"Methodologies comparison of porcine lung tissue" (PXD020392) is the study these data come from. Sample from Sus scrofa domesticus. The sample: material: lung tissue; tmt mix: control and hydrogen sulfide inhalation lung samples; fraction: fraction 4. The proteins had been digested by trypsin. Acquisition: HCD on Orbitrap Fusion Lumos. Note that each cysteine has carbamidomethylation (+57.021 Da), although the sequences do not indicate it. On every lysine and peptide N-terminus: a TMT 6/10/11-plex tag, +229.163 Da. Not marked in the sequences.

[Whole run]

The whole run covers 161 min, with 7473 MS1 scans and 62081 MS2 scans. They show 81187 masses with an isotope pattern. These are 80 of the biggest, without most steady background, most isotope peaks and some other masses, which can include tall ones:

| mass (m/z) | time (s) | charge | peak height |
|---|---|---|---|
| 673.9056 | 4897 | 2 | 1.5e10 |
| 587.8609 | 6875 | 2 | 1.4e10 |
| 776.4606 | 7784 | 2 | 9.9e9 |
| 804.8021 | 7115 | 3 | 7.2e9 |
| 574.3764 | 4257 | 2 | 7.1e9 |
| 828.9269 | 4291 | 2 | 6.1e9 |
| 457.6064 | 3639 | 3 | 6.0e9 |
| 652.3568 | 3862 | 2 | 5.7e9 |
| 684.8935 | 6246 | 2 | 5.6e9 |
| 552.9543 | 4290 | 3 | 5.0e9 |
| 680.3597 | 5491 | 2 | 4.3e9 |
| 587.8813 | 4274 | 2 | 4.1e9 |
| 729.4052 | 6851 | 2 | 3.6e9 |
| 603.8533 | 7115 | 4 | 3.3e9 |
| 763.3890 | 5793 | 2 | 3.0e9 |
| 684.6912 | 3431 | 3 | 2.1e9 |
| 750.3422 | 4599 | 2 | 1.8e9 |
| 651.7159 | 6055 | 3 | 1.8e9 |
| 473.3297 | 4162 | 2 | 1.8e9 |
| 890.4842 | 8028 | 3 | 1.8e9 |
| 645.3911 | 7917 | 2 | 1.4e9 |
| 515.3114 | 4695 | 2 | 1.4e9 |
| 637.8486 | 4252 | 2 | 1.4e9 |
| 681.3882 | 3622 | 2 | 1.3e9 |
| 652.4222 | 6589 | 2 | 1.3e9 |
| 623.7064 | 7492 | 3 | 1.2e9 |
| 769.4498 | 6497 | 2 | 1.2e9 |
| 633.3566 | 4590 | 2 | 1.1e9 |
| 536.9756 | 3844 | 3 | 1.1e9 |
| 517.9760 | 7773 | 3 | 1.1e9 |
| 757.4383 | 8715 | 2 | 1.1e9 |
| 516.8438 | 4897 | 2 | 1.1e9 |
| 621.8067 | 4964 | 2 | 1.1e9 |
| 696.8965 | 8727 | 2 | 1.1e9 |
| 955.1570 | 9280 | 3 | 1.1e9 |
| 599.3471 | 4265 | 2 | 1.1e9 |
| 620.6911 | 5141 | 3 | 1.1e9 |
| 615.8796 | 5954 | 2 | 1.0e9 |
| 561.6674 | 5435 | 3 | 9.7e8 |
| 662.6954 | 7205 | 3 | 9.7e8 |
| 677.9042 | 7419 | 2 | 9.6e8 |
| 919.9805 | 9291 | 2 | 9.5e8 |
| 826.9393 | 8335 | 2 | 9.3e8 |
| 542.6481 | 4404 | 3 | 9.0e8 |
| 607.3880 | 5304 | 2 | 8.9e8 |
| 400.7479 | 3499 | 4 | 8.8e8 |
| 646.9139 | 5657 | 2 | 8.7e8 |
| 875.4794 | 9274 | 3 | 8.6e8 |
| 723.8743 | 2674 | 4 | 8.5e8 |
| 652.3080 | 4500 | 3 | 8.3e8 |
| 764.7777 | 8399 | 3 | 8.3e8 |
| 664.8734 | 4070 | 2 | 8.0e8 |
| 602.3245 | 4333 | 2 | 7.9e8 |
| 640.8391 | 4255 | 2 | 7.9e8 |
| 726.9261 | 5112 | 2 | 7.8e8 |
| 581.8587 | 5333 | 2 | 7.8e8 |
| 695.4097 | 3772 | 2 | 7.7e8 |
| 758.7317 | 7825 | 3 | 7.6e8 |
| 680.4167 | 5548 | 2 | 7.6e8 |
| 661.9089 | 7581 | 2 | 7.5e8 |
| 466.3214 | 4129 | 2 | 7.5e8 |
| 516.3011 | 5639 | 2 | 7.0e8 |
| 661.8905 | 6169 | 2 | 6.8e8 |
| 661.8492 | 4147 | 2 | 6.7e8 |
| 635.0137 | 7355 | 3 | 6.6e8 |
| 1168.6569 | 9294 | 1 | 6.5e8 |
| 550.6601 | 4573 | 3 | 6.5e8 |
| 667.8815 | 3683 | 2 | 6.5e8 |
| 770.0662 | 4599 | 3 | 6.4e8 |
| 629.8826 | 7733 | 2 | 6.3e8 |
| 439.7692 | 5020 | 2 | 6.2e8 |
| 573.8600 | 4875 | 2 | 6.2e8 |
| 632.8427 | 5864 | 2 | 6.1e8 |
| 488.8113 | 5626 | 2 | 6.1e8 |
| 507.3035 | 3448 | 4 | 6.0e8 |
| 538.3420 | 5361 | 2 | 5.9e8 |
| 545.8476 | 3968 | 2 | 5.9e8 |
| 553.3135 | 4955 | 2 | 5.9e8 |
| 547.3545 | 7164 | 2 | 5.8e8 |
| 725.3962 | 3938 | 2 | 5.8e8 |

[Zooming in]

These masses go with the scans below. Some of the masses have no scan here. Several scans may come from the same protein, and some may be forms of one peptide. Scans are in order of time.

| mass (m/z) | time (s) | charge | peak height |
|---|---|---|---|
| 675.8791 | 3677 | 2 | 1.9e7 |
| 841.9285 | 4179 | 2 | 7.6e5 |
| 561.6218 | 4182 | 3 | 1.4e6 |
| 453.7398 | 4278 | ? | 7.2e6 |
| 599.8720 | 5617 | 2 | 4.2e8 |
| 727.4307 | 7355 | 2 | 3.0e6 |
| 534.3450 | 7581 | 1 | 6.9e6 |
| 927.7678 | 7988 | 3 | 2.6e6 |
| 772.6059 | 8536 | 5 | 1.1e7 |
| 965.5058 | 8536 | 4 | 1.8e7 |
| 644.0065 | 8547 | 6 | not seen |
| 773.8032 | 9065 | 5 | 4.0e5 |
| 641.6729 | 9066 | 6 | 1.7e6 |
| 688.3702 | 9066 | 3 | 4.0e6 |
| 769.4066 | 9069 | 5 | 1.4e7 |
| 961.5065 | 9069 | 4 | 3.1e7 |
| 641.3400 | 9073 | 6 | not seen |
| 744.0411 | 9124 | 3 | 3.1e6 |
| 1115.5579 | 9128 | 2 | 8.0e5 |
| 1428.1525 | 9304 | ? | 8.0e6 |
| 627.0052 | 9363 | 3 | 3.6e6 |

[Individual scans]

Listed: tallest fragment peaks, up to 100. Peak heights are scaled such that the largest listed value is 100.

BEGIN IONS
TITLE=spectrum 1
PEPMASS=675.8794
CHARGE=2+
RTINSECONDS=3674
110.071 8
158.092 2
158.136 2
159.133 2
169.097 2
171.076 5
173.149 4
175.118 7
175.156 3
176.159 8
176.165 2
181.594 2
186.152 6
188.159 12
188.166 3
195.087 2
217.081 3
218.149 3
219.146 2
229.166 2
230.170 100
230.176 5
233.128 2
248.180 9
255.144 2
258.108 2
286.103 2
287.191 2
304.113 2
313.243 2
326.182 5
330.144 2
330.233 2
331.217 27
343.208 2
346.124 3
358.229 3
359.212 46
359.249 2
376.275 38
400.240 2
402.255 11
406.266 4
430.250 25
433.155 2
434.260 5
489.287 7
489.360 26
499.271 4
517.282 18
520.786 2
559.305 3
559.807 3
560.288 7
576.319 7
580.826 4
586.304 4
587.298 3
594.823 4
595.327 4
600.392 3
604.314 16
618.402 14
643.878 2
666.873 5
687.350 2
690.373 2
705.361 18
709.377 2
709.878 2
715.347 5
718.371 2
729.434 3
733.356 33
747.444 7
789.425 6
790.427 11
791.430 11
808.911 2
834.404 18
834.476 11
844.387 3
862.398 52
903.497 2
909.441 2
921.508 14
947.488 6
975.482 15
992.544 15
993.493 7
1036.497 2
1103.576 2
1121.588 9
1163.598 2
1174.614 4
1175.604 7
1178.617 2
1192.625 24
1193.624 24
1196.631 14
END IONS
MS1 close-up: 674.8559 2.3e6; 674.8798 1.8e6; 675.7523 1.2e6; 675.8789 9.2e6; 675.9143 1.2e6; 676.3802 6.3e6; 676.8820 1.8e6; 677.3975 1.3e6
Fragment assignments:
230.170: tag ion
862.398: b6
359.212: b1
376.275: y1
733.356: b5
331.217: a1
489.360: y2
430.250: b2
517.282: b3
834.404: a6
705.361: a5
604.314: b4
992.544: y7
975.482: b7
618.402: y3
921.508: y6
834.476: y5
402.255: a2
747.444: y4
489.287: a3
576.319: a4
947.488: a7
666.873: p-H2O 2+
715.347: b5-H2O
586.304: b4-H2O
499.271: b3-H2O
217.081: int SE
844.387: b6-H2O
729.434: y4-H2O
346.124: int SEE
600.392: y3-H2O
433.155: int SSEE
903.497: y6-H2O
304.113: int SSE
359.249: y1-NH3
286.103: int SSE-H2O
ID: EASSEELK [0.75]; EASSEEIK [0.20]
From: DnaJ homolog subfamily C member 11 (A0A8D1JKH4)

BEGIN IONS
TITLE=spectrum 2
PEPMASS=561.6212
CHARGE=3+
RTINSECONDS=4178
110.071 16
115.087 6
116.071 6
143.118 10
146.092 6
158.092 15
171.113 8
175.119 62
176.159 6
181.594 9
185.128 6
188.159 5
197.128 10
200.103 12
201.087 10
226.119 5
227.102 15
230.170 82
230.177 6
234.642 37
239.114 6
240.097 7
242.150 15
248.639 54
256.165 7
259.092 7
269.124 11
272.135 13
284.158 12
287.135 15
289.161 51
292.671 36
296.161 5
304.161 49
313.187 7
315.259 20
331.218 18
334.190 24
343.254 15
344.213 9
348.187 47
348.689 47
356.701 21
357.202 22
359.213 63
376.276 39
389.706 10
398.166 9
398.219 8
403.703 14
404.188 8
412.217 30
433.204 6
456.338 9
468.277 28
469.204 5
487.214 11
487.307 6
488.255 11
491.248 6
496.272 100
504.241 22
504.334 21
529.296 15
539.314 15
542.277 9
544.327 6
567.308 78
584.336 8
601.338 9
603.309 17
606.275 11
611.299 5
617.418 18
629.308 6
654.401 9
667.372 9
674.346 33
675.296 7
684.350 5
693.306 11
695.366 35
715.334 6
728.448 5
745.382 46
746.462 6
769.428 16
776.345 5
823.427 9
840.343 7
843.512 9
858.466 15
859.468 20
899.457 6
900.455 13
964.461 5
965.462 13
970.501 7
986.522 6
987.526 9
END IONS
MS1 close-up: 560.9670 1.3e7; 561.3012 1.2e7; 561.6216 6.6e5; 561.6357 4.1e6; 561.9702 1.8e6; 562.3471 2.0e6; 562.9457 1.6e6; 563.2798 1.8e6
Fragment assignments:
230.170: tag ion
376.276: y1
504.334: y2
617.418: y3
606.275: b3
693.306: b4
843.512: y5
542.277: b3-CH4SO
344.213: b1
840.343: b5
675.296: b4-H2O
487.307: y2-NH3
629.308: b4-CH4SO
491.248: b2
746.462: y4
776.345: b5-CH4SO
728.448: y4-H2O
ID: NM[Oxidation]DSM[Oxidation]PELQK [0.90]
From: Regulator of nonsense transcripts 1 (UPF1, A0A8D1VEP4)
Likely co-fragmented peptide: EHAQQLAAVAEER, 3+, precursor 560.97. Ions: y1 175.119, y2 304.161, y3 433.204, b2 496.272, y4 504.241, b3 567.308, y5 603.309, y6 674.346, b4 695.366, y7 745.382, b5 823.427, y8 858.466, y9 986.522

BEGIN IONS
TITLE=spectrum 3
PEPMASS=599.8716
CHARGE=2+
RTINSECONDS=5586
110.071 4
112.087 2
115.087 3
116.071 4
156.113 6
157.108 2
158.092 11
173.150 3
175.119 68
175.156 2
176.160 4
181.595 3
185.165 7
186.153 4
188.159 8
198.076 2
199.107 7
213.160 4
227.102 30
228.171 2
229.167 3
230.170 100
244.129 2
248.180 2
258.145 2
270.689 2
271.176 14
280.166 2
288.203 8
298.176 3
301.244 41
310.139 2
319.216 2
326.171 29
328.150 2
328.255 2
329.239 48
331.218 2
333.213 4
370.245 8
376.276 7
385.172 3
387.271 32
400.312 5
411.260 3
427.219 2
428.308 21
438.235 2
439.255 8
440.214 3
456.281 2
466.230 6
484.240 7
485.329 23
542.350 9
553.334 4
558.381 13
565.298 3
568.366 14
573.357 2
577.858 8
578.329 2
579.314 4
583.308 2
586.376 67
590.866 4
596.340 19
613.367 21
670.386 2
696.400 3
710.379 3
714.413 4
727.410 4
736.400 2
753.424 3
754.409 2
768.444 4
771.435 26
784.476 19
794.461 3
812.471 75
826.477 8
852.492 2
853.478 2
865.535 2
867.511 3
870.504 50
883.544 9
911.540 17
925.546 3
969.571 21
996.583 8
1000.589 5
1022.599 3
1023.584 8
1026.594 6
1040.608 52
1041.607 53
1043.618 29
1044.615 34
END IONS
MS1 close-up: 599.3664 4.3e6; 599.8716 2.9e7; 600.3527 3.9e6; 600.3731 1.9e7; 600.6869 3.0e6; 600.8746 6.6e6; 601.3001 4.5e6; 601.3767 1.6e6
Fragment assignments:
230.170: tag ion
812.471: b6
175.119: y1
586.376: b4
870.504: y8
329.239: b1
301.244: a1
387.271: y3
227.102: int PE
326.171: int PEV
771.435: y7
485.329: b3
428.308: b2
613.367: y5
784.476: a6
596.340: y5-NH3
911.540: b7
271.176: y2-NH3
568.366: b4-H2O
558.381: a4
158.092: y1-NH3
883.544: a7
439.255: int PEVL
370.245: y3-NH3
288.203: y2
199.107: int TP
185.165: int VL-CO
400.312: a2
714.413: y6
213.160: int VL
590.866: p-H2O 2+
696.400: y6-H2O
794.461: b6-H2O
753.424: y7-H2O
385.172: int GTPE
852.492: y8-H2O
328.150: int TPE
754.409: y7-NH3
427.219: int TPEV
112.087: imm R-NH3
258.145: int VGT
157.108: y1-H2O
853.478: y8-NH3
310.139: int TPE-H2O
ID: VVGTPEVLR [0.99]
From: EH domain containing 2 (EHD2, A0A8D0QZ29)

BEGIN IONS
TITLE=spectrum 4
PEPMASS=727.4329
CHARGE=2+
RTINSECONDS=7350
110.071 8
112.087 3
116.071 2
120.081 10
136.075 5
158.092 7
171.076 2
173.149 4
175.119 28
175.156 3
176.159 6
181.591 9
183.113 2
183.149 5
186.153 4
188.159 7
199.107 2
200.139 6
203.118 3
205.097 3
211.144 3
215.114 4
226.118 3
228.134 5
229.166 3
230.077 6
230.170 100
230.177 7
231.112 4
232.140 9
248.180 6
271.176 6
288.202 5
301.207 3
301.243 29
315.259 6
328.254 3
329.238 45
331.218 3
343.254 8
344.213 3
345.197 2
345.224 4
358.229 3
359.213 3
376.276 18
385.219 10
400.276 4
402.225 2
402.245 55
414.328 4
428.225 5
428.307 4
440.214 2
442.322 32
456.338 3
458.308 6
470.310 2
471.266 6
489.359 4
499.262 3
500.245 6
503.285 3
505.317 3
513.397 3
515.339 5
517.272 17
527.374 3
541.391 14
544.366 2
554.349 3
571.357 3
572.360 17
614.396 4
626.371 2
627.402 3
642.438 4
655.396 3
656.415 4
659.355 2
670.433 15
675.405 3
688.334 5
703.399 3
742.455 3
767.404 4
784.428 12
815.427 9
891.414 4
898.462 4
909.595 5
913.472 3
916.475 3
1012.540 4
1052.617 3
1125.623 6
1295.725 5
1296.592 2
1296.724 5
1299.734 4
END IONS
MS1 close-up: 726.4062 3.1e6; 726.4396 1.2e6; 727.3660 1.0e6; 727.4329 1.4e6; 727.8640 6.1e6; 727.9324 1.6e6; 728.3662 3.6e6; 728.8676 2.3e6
Fragment assignments:
230.170: tag ion
402.245: y3
329.238: b1
442.322: b2
301.243: a1
175.119: y1
517.272: y4
670.433: b4
541.391: b3
784.428: y7
385.219: y3-NH3
158.092: y1-NH3
500.245: y4-NH3
1125.623: y10
200.139: int NL-CO
230.077: int N[Deamidated]N
271.176: y2-NH3
228.134: int NL
183.149: int PL-CO
288.202: y2
642.438: a4
414.328: a2
767.404: y7-NH3
1012.540: y9
1052.617: b8
913.472: y8
499.262: y4-H2O
211.144: int PL
513.397: a3
112.087: imm R-NH3
440.214: int PLN[Deamidated]N
ID: VLVEGPLN[Deamidated]NLR [0.99]
From: Regulator of nonsense transcripts 1 (UPF1, A0A8D1VEP4)

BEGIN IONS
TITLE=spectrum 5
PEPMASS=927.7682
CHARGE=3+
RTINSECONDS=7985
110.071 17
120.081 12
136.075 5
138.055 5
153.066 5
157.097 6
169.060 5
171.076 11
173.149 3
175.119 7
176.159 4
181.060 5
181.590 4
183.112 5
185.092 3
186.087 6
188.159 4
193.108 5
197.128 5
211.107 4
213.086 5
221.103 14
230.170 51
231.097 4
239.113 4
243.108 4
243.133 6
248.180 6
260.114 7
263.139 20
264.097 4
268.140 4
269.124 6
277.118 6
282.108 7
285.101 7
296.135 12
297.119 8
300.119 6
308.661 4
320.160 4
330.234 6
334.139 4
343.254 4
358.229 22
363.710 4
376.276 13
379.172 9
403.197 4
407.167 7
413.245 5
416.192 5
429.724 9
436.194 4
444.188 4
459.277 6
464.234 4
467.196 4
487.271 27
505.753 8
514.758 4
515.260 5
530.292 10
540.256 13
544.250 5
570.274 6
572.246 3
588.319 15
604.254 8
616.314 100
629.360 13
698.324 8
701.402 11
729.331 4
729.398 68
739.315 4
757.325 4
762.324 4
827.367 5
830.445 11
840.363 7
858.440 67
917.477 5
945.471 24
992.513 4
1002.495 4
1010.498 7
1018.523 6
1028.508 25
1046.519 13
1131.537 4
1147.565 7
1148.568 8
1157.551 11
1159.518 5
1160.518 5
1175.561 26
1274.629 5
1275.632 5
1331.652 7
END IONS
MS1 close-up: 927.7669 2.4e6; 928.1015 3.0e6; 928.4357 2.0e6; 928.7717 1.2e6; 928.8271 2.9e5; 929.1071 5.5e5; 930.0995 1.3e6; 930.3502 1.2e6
Fragment assignments:
616.314: b3
729.398: b4
858.440: b5
230.170: tag ion
487.271: b2
1175.561: b8
1028.508: b7-H2O
945.471: b6
358.229: b1
263.139: y2
110.071: imm H
588.319: a3
221.103: int TH-H2O
1046.519: b7
540.256: y5-CH4SO
296.135: int GTH
120.081: imm F
701.402: a4
1157.551: b8-H2O
830.445: a5
698.324: y7-CH4SO
1148.568: a8 13C
604.254: y5
1331.652: b10
285.101: int HM[Oxidation]
1147.565: a8
277.118: int FE
459.277: a2
243.133: int EL
157.097: int VG
186.087: int QG
330.234: a1
1018.523: a7
1160.518: y12-CH4SO 13C
917.477: a6
1275.632: b9 13C
827.367: y8-CH4SO
213.086: int TE-H2O
1159.518: y12-CH4SO
1274.629: b9
231.097: int TE
239.113: int TH
243.108: int QGG
762.324: y7
320.160: y3
403.197: y4-CH4SO
467.196: y4
334.139: int FEG
ID: QEELESTEVGVQGGAFEGTHM[Oxidation]GPF [0.99]
From: EH domain containing 2 (EHD2, A0A8D0QZ29)

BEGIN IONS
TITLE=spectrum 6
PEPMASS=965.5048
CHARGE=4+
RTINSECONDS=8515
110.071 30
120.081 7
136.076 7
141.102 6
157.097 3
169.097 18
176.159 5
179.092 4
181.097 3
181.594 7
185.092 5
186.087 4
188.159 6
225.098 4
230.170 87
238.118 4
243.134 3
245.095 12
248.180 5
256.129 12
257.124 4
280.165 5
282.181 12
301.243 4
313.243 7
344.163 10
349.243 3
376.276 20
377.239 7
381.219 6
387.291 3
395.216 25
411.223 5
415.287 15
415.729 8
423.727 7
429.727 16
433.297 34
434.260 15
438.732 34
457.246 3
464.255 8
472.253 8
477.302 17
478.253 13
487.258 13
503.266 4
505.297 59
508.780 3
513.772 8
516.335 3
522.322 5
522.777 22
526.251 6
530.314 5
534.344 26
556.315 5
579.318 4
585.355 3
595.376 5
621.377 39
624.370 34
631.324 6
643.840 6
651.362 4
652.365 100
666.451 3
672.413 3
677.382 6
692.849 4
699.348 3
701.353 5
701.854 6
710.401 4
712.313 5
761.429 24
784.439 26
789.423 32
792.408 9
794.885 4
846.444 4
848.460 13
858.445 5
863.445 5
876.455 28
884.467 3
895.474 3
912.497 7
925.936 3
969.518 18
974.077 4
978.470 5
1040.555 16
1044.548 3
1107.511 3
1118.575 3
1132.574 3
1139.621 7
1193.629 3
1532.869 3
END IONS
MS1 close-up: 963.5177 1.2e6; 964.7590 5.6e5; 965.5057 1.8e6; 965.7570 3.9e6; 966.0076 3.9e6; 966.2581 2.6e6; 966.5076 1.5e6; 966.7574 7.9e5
Fragment assignments:
652.365: b4
230.170: tag ion
505.297: b3
621.377: y4
433.297: y2
438.732: b6 2+
624.370: a4
789.423: b5
110.071: imm H
876.455: b6
784.439: y5
534.344: y3
395.216: b5 2+
761.429: a5
522.777: b8 2+
376.276: y1
969.518: y7
169.097: int PA
477.302: a3
429.727: b6-H2O 2+
1040.555: y8
434.260: b2
415.287: y2-H2O
487.258: b7 2+
848.460: a6
478.253: b7-H2O 2+
245.095: int PM[Oxidation]
256.129: int SPA
282.181: int PAL
344.163: int PM[Oxidation]V
513.772: b8-H2O 2+
377.239: b1
120.081: imm F
136.076: imm Y
912.497: y6
1139.621: y9
526.251: int PALED
677.382: int FDGK
141.102: int PA-CO
643.840: b10 2+
701.854: b11 2+ 13C
530.314: int DGK
858.445: y20 3+
701.353: b11 2+
411.223: int PALE
556.315: int PM[Oxidation]VLV
185.092: int SP
186.087: int GQ
579.318: b9 2+
257.124: int AGQ
238.118: int SPA-H2O
225.098: int HS
157.097: int SP-CO
457.246: int PM[Oxidation]VL
349.243: a1
243.134: int LE
895.474: y6-NH3
1132.574: b17 2+
1044.548: b8
516.335: y3-H2O
ID: FGAFHSPALEDADFDGKPM[Oxidation]VLVAGQYSTGK [0.99]
From: EH domain containing 2 (EHD2, A0A8D0QZ29)

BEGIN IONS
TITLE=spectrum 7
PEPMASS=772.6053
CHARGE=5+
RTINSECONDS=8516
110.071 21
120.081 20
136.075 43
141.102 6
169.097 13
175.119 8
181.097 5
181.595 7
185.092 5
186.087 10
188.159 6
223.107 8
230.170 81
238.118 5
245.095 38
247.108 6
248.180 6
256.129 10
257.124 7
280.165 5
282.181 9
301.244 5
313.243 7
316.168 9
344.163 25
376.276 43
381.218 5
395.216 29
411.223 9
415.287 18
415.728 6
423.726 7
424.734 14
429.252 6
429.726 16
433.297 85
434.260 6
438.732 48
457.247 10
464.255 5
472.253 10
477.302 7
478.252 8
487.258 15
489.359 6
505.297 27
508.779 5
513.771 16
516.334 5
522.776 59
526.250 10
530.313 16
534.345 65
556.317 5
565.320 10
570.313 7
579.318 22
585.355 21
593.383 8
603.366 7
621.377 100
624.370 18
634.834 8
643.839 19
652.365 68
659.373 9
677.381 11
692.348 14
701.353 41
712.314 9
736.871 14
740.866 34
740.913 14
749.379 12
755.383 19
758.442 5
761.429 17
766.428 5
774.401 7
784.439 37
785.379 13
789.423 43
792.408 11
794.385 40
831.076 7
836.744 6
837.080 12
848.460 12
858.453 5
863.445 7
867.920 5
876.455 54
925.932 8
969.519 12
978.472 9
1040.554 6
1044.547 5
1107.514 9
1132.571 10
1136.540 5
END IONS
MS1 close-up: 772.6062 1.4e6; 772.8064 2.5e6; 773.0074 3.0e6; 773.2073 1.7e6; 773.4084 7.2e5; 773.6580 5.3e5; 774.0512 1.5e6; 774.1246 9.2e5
Same neutral mass as scan 6, in a different charge state and at about the same time. The peaks in common include that scan's y1, y2, y3, y4, y5, y7, y8 and y20 3+.
Fragment assignments:
621.377: y4
433.297: y2
230.170: tag ion
652.365: b4
534.345: y3
522.776: b8 2+
876.455: b6
438.732: b6 2+
376.276: y1
789.423: b5
136.075: imm Y
701.353: b11 2+
794.385: b13 2+
245.095: int PM[Oxidation]
784.439: y5
395.216: b5 2+
505.297: b3
344.163: int PM[Oxidation]V
579.318: b9 2+
110.071: imm H
120.081: imm F
643.839: b10 2+
755.383: b17 3+
415.287: y2-H2O
624.370: a4
761.429: a5
429.726: b6-H2O 2+
530.313: int DGK
513.771: b8-H2O 2+
487.258: b7 2+
736.871: b12 2+
692.348: b11-H2O 2+
785.379: b13-H2O 2+
169.097: int PA
837.080: b19 3+ 13C
848.460: a6
969.519: y7
677.381: int FDGK
256.129: int SPA
186.087: int GQ
526.250: int PALED
457.247: int PM[Oxidation]VL
1132.571: b17 2+
282.181: int PAL
411.223: int PALE
659.373: int GKPM[Oxidation]
634.834: b10-H2O 2+
478.252: b7-H2O 2+
570.313: y9 2+
603.366: y4-H2O
257.124: int AGQ
477.302: a3
434.260: b2
836.744: b19 3+
141.102: int PA-CO
1040.554: y8
185.092: int SP
766.428: y5-H2O
858.453: y20 3+
867.920: b14 2+
1044.547: b8
238.118: int SPA-H2O
556.317: int PM[Oxidation]VLV
516.334: y3-H2O
ID: FGAFHSPALEDADFDGKPM[Oxidation]VLVAGQYSTGK [0.99]
From: EH domain containing 2 (EHD2, A0A8D0QZ29)

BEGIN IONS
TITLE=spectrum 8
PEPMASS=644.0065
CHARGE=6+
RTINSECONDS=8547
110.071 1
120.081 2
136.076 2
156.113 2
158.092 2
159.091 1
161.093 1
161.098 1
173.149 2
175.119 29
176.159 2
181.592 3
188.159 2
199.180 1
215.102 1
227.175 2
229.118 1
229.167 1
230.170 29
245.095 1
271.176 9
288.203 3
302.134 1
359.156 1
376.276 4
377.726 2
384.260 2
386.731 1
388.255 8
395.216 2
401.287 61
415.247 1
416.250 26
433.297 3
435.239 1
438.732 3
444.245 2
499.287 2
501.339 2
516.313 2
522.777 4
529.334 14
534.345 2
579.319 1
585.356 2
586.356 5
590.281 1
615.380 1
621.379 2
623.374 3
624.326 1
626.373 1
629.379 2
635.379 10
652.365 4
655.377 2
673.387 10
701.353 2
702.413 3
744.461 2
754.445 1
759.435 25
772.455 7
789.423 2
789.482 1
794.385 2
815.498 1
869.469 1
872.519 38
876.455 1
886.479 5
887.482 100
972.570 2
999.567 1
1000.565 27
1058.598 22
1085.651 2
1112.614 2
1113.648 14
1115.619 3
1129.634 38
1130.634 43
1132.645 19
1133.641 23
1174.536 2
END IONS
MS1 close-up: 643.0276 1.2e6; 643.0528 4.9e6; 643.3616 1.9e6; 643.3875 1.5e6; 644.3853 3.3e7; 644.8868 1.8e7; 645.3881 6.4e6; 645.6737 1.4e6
Same neutral mass as scan 7, in a different charge state. The peaks in common include that scan's b8 2+, b9 2+, b11 2+, b13 2+, y1, y2, y3 and y4.
Fragment assignments:
230.170: tag ion
416.250: b2-H2O
376.276: y1
522.777: b8 2+
652.365: b4
433.297: y2
438.732: b6 2+
395.216: b5 2+
136.076: imm Y
789.423: b5
120.081: imm F
794.385: b13 2+
621.379: y4
701.353: b11 2+
534.345: y3
579.319: b9 2+
876.455: b6
110.071: imm H
ID: FGAFHSPALEDADFDGKPM[Oxidation]VLVAGQYSTGK [0.90]
From: EH domain containing 2 (EHD2, A0A8D0QZ29)

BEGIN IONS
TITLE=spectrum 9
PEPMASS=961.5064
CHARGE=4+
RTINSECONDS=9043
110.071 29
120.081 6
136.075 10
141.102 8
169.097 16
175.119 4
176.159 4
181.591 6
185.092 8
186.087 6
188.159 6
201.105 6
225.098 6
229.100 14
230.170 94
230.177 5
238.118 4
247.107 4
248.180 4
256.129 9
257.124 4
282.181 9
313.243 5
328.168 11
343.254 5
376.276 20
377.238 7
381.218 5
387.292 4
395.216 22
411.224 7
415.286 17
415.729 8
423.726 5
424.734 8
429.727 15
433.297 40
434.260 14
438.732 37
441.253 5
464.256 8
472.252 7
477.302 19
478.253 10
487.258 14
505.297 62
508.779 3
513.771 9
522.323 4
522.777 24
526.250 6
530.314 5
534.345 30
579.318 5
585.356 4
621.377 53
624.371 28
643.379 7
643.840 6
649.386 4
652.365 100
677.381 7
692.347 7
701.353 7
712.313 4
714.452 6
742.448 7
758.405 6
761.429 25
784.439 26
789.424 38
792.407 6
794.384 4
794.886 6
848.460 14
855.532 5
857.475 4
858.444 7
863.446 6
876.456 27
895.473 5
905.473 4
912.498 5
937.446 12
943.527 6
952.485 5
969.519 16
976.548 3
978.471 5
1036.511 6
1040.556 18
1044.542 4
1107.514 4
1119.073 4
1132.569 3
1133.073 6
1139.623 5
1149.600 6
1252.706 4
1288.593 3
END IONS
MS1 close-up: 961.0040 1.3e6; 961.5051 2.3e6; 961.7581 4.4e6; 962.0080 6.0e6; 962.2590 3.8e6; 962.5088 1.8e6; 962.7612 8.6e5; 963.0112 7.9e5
Relative to scan 6, this peptide measures about 15.99 Da lighter. Recurring here: that scan's y2, y3, y4, y5, y6, y7, y8 and y9.
Fragment assignments:
652.365: b4
230.170: tag ion
505.297: b3
621.377: y4
433.297: y2
789.424: b5
438.732: b6 2+
534.345: y3
110.071: imm H
624.371: a4
876.456: b6
784.439: y5
761.429: a5
522.777: b8 2+
395.216: b5 2+
376.276: y1
477.302: a3
1040.556: y8
415.286: y2-H2O
969.519: y7
169.097: int PA
429.727: b6-H2O 2+
848.460: a6
487.258: b7 2+
434.260: b2
229.100: int PM
328.168: int PMV
478.253: b7-H2O 2+
136.075: imm Y
256.129: int SPA
513.771: b8-H2O 2+
282.181: int PAL
141.102: int PA-CO
185.092: int SP
677.381: int FDGK
692.347: b11-H2O 2+
643.379: int GKPM
701.353: b11 2+
858.444: b6-H2O
377.238: b1
411.224: int PALE
643.840: b10 2+
794.886: b13 2+ 13C
120.081: imm F
186.087: int GQ
526.250: int PALED
201.105: int PM-CO
225.098: int HS
1133.073: b17 2+ 13C
952.485: y7-NH3
579.318: b9 2+
895.473: y6-NH3
1139.623: y9
530.314: int DGK
441.253: int PMVL
912.498: y6
1252.706: y10
1044.542: b8
238.118: int SPA-H2O
794.384: b13 2+
257.124: int AGQ
1132.569: b17 2+
ID: FGAFHSPALEDADFDGKPMVLVAGQYSTGK [0.99]
From: EH domain containing 2 (EHD2, A0A8D0QZ29)

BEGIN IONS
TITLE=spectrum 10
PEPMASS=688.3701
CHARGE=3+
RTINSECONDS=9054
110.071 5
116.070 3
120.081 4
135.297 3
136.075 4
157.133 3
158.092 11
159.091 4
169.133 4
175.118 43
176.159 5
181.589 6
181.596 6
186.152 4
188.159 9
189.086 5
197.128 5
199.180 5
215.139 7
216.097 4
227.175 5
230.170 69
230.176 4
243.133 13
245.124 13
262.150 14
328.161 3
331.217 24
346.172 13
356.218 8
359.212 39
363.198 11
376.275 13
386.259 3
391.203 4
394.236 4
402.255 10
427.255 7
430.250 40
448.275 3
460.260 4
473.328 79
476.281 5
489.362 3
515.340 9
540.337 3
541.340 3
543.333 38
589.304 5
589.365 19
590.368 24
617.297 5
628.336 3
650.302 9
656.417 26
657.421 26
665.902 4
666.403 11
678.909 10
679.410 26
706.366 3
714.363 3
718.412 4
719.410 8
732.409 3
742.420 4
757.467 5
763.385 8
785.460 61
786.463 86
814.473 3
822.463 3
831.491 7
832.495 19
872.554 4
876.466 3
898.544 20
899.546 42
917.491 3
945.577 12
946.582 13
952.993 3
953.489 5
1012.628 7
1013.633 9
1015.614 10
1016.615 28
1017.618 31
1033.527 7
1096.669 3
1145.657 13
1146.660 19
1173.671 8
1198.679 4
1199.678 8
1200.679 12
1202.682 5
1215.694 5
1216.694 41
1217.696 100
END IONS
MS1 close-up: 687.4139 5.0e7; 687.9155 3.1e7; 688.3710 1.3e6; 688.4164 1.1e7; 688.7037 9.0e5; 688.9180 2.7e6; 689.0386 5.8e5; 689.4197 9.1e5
Fragment assignments: nothing assigned
ID: no confident match
Some peaks fit a peptide that may have been co-isolated: EAILELITSR, 2+, precursor 687.41. Ions: y1 175.118, y2 262.150, y3 363.198, b2 430.250, y4 476.281, b3 543.333, y5 589.365, b4 656.417, y6 718.412, b5 785.460, y7 831.491, b6 898.544, y9 1015.614

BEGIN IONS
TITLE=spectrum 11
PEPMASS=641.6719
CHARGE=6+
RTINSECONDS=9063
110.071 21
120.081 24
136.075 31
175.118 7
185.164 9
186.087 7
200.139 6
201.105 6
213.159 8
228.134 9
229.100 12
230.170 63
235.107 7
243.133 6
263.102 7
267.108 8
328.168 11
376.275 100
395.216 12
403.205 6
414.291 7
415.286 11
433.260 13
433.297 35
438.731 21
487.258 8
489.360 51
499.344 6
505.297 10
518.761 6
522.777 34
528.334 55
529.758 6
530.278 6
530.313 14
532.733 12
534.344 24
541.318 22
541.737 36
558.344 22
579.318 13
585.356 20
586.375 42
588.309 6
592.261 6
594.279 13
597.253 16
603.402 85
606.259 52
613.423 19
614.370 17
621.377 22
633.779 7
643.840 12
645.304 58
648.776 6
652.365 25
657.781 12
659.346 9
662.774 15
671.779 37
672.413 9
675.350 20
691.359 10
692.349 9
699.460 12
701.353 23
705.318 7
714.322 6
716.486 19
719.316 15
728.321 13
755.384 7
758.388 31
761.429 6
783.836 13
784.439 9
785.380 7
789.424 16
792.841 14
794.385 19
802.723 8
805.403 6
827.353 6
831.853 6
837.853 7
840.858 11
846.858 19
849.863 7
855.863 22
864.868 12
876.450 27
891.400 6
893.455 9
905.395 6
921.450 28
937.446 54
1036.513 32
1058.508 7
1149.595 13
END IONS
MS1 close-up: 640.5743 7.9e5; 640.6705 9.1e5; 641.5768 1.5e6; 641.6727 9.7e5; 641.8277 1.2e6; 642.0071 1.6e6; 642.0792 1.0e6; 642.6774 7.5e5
Fragment assignments:
376.275: y1
230.170: tag ion
433.297: y2
522.777: b8 2+
136.075: imm Y
876.450: b6
652.365: b4
120.081: imm F
534.344: y3
701.353: b11 2+
621.377: y4
438.731: b6 2+
110.071: imm H
794.385: b13 2+
789.424: b5
530.313: int DGK
579.318: b9 2+
395.216: b5 2+
643.840: b10 2+
415.286: y2-H2O
328.168: int PMV
505.297: b3
228.134: int VAG
692.349: b11-H2O 2+
784.439: y5
487.258: b7 2+
755.384: b17 3+
785.380: b13-H2O 2+
761.429: a5
ID: FGAFHSPALEDADFDGKPMVLVAGQ[Deamidated]YSTGK picked at isotope +1 [0.65]; FGAFHSPALEDADFDGKPMVLVAGQYSTGK picked at isotope +2 [0.25]
From: EH domain containing 2 (EHD2, A0A8D0QZ29)

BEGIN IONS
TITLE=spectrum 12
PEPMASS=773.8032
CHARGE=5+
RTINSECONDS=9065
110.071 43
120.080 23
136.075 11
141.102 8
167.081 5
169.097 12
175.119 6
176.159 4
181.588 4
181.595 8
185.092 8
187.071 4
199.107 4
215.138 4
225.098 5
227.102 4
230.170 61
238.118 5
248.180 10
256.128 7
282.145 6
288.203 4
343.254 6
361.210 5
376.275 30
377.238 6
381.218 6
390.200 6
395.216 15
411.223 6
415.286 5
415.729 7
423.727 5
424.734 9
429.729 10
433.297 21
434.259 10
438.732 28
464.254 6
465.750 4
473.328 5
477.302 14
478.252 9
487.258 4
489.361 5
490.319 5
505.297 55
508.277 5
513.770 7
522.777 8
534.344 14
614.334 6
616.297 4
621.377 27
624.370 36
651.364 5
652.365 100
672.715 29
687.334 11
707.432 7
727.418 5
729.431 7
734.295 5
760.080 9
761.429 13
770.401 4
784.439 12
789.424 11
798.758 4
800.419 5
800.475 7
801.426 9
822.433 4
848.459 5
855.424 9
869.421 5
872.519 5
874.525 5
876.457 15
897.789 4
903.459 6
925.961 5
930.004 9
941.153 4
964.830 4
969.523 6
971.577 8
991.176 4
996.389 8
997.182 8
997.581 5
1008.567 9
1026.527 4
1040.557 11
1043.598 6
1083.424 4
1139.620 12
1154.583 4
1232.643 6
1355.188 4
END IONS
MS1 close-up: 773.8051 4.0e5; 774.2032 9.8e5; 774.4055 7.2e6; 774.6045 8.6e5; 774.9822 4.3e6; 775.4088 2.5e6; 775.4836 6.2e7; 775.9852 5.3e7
Fragment assignments: nothing assigned
ID: no reliable match

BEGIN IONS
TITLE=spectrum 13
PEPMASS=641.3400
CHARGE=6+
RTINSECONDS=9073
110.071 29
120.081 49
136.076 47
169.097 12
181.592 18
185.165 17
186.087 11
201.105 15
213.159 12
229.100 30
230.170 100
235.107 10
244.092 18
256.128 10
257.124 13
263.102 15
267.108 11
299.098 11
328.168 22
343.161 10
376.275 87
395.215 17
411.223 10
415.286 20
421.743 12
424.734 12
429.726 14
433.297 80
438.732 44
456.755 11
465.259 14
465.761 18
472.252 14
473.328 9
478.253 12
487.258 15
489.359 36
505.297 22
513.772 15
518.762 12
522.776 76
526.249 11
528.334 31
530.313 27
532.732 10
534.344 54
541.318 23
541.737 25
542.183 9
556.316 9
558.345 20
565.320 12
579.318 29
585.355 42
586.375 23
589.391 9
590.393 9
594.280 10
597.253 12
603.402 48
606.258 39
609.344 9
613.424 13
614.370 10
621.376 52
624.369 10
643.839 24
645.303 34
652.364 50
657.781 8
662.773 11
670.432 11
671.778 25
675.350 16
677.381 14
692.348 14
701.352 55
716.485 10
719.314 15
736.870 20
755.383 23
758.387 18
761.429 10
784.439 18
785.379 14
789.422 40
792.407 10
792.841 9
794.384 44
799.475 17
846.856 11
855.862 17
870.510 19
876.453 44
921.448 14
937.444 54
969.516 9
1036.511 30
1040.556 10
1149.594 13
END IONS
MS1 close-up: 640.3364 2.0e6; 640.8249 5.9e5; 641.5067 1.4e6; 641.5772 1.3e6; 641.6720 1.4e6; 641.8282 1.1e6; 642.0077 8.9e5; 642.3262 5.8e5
Same neutral mass as scan 9, in a different charge state and at about the same time. The peaks in common include scan 9's b13 2+, y1, y2, y3, y4, y5, y7 and y8.
Fragment assignments:
230.170: tag ion
376.275: y1
433.297: y2
522.776: b8 2+
701.352: b11 2+
534.344: y3
621.376: y4
652.364: b4
120.081: imm F
136.076: imm Y
438.732: b6 2+
876.453: b6
794.384: b13 2+
789.422: b5
229.100: int PM
579.318: b9 2+
110.071: imm H
530.313: int DGK
643.839: b10 2+
755.383: b17 3+
505.297: b3
328.168: int PMV
415.286: y2-H2O
736.870: b12 2+
784.439: y5
185.165: int VL-CO
395.215: b5 2+
487.258: b7 2+
513.772: b8-H2O 2+
263.102: int DF
201.105: int PM-CO
677.381: int FDGK
692.348: b11-H2O 2+
785.379: b13-H2O 2+
429.726: b6-H2O 2+
257.124: int AGQ
169.097: int PA
213.159: int VL
478.253: b7-H2O 2+
526.249: int PALED
456.755: y6 2+
186.087: int GQ
411.223: int PALE
761.429: a5
1040.556: y8
624.369: a4
235.107: int DF-CO
256.128: int SPA
969.516: y7
ID: FGAFHSPALEDADFDGKPMVLVAGQYSTGK [0.99]
From: EH domain containing 2 (EHD2, A0A8D0QZ29)

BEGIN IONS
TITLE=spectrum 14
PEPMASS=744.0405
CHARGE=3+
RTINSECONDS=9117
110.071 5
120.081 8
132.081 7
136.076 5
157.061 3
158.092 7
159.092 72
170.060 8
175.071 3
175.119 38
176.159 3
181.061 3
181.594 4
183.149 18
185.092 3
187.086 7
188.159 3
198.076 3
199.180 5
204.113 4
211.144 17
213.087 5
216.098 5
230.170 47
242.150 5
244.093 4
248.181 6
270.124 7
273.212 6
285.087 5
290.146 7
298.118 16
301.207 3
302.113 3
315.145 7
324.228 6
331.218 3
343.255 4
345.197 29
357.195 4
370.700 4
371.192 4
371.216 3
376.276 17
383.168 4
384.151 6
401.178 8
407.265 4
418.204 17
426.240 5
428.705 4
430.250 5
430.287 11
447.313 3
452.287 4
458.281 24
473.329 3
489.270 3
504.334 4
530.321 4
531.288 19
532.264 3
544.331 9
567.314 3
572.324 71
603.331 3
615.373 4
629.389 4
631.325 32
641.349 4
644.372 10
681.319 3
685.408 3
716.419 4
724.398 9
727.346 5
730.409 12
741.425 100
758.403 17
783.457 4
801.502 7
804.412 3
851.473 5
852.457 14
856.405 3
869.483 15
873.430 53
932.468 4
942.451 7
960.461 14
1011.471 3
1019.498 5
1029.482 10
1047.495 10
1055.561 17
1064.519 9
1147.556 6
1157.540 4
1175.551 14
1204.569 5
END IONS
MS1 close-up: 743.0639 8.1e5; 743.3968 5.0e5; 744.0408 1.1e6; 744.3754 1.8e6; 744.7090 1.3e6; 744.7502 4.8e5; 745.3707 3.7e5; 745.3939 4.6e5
Fragment assignments:
741.425: y6
159.092: imm W
572.324: b3
873.430: b5
230.170: tag ion
175.119: y1
345.197: b1
458.281: b2
531.288: y4
183.149: int PL-CO
758.403: b4
1055.561: y8
211.144: int PL
418.204: y3
869.483: y7
1175.551: b8
852.457: y7-NH3
960.461: b6
730.409: a4
430.287: a2
1029.482: b7-H2O
644.372: y5
1047.495: b7
544.331: a3
724.398: y6-NH3
401.178: y3-NH3
315.145: int QW
942.451: b6-H2O
290.146: y2
158.092: y1-NH3
1147.556: a8
324.228: int PLI
851.473: y7-H2O
242.150: int IQ
1019.498: a7
216.098: int SQ
426.240: y7-H2O 2+
1157.540: b8-H2O
244.093: int QD
452.287: int QPLI
932.468: a6
175.071: int SS
856.405: b5-NH3
157.061: int SS-H2O
567.314: int PLIQD
302.113: int WD
371.216: y6 2+
ID: DINWDSSQWQPLIQDR [0.99]
From: Regulator of nonsense transcripts 1 (UPF1, A0A8D1VEP4)

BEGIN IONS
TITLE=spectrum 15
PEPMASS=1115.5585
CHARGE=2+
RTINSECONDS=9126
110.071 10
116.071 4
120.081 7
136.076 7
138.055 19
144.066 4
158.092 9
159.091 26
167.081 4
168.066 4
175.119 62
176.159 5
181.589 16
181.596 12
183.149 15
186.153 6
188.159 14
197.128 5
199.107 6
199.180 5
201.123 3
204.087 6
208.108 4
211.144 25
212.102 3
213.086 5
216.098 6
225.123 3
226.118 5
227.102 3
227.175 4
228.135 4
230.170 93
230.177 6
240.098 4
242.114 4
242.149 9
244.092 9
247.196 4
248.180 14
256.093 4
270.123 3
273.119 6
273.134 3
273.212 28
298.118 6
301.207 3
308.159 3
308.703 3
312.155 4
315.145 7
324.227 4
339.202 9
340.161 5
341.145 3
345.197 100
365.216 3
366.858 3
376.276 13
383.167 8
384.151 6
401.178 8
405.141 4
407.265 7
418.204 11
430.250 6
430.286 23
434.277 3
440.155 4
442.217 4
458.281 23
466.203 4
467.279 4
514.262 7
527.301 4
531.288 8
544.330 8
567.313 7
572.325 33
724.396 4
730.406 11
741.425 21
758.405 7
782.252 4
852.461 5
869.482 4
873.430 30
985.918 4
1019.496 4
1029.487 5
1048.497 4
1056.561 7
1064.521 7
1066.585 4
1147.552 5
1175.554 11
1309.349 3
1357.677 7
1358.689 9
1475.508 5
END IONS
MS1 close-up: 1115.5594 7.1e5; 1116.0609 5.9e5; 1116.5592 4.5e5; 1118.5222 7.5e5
Same neutral mass as scan 14, in a different charge state and at about the same time. The peaks in common include that scan's b4, b5, b8, y1, y3, y4, y6 and y7.
Fragment assignments:
345.197: b1
230.170: tag ion
175.119: y1
572.325: b3
873.430: b5
159.091: imm W
211.144: int PL
430.286: a2
458.281: b2
741.425: y6
183.149: int PL-CO
1175.554: b8
418.204: y3
730.406: a4
242.149: int IQ
339.202: int QPL
1358.689: y11 13C
158.092: y1-NH3
244.092: int QD
531.288: y4
401.178: y3-NH3
544.330: a3
315.145: int QW
758.405: b4
514.262: y4-NH3
1357.677: y11
567.313: int PLIQD
216.098: int SQ
273.119: y2-NH3
852.461: y7-NH3
226.118: int QP
199.180: int LI-CO
1147.552: a8
1029.487: b7-H2O
228.135: int IN
324.227: int PLI
869.482: y7
724.396: y6-NH3
227.175: int LI
ID: DINWDSSQWQPLIQDR [0.99]
From: Regulator of nonsense transcripts 1 (UPF1, A0A8D1VEP4)

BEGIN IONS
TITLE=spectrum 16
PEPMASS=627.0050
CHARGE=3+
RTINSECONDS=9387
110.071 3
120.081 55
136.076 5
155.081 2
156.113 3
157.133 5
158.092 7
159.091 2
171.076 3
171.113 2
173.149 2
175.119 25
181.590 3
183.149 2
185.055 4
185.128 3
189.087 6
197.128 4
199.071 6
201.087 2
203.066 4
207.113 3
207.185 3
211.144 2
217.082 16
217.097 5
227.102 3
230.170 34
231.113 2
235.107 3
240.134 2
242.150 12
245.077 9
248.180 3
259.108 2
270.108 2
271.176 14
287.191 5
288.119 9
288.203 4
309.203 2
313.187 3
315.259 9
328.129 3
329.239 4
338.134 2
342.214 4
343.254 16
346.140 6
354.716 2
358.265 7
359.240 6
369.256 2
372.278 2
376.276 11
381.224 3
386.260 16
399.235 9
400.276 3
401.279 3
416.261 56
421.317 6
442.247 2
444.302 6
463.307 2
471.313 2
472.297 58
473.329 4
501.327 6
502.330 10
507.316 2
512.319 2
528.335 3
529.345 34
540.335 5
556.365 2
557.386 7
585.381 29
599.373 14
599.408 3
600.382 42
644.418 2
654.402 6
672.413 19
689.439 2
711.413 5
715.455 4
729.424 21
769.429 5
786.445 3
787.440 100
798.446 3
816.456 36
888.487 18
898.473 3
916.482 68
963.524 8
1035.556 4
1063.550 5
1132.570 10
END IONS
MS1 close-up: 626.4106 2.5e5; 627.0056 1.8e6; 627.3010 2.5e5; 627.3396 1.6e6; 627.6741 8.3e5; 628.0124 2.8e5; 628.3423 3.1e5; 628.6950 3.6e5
Fragment assignments:
787.440: b5
916.482: b6
472.297: b2
416.261: y4
120.081: imm F
600.382: y6
816.456: y8
529.345: y5
230.170: tag ion
585.381: b3
175.119: y1
729.424: y7
672.413: b4
888.487: a6
217.082: int SE
343.254: b1
271.176: y2-NH3
242.150: int AIG
1132.570: b8-H2O
245.077: int DE
288.119: int SEA
399.235: y4-NH3
315.259: a1
963.524: y9
557.386: a3
158.092: y1-NH3
654.402: b4-H2O
359.240: y3
444.302: a2
189.087: int SE-CO
199.071: int SE-H2O
711.413: y7-H2O
157.133: int AI-CO
1063.550: b7
217.097: int FS-H2O
769.429: b5-H2O
203.066: int SD
1035.556: a7
288.203: y2
185.055: int SD-H2O
342.214: y3-NH3
185.128: int AI
313.187: int AIGA
798.446: y8-H2O
235.107: int FS
898.473: b6-H2O
207.113: int FS-CO
270.108: int SEA-H2O
512.319: y5-NH3
644.418: a4
171.113: int IG
201.087: int EA
ID: LEISDEFSEAIGALR [0.99]
From: EH domain containing 2 (EHD2, A0A8D0QZ29)

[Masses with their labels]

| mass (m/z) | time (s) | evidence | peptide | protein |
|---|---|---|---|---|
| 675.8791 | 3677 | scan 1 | EASSEELK (I or L uncertain) | DnaJ homolog subfamily C member 11 (A0A8D1JKH4) |
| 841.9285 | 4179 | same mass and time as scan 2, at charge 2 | NM[Oxidation]DSM[Oxidation]PELQK | UPF1 |
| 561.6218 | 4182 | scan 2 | NM[Oxidation]DSM[Oxidation]PELQK | UPF1 |
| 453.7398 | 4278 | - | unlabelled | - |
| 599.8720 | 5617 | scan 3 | VVGTPEVLR | EHD2 |
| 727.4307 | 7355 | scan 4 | VLVEGPLN[Deamidated]NLR | UPF1 |
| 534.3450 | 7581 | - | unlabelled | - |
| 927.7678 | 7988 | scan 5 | QEELESTEVGVQGGAFEGTHM[Oxidation]GPF | EHD2 |
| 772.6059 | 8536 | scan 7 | FGAFHSPALEDADFDGKPM[Oxidation]VLVAGQYSTGK | EHD2 |
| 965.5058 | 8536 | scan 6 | FGAFHSPALEDADFDGKPM[Oxidation]VLVAGQYSTGK | EHD2 |
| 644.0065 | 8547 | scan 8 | FGAFHSPALEDADFDGKPM[Oxidation]VLVAGQYSTGK | EHD2 |
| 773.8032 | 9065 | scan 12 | unlabelled | - |
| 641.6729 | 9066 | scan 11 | FGAFHSPALEDADFDGKPMVLVAGQ[Deamidated]YSTGK picked at isotope +1 (uncertain) | EHD2 |
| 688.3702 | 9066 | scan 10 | unlabelled | - |
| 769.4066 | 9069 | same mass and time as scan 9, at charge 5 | FGAFHSPALEDADFDGKPMVLVAGQYSTGK | EHD2 |
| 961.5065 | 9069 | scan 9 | FGAFHSPALEDADFDGKPMVLVAGQYSTGK | EHD2 |
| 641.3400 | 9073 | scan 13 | FGAFHSPALEDADFDGKPMVLVAGQYSTGK | EHD2 |
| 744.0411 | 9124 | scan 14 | DINWDSSQWQPLIQDR | UPF1 |
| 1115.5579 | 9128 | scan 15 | DINWDSSQWQPLIQDR | UPF1 |
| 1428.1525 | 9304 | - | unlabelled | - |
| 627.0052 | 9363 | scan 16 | LEISDEFSEAIGALR | EHD2 |

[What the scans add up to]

- Scans 2, 4, 14 and 15: 3 peptides of Regulator of nonsense transcripts 1 (UPF1, A0A8D1VEP4). These scans cover residues 219-234, 576-585 and 918-928 of its 1139 residues.
- Scans 3, 5, 6, 7, 8, 9, 11, 13 and 16: 4 peptides of EH domain containing 2 (EHD2, A0A8D0QZ29). These scans cover residues 42-71, 194-208, 243-251 and 399-422 of its 543 residues.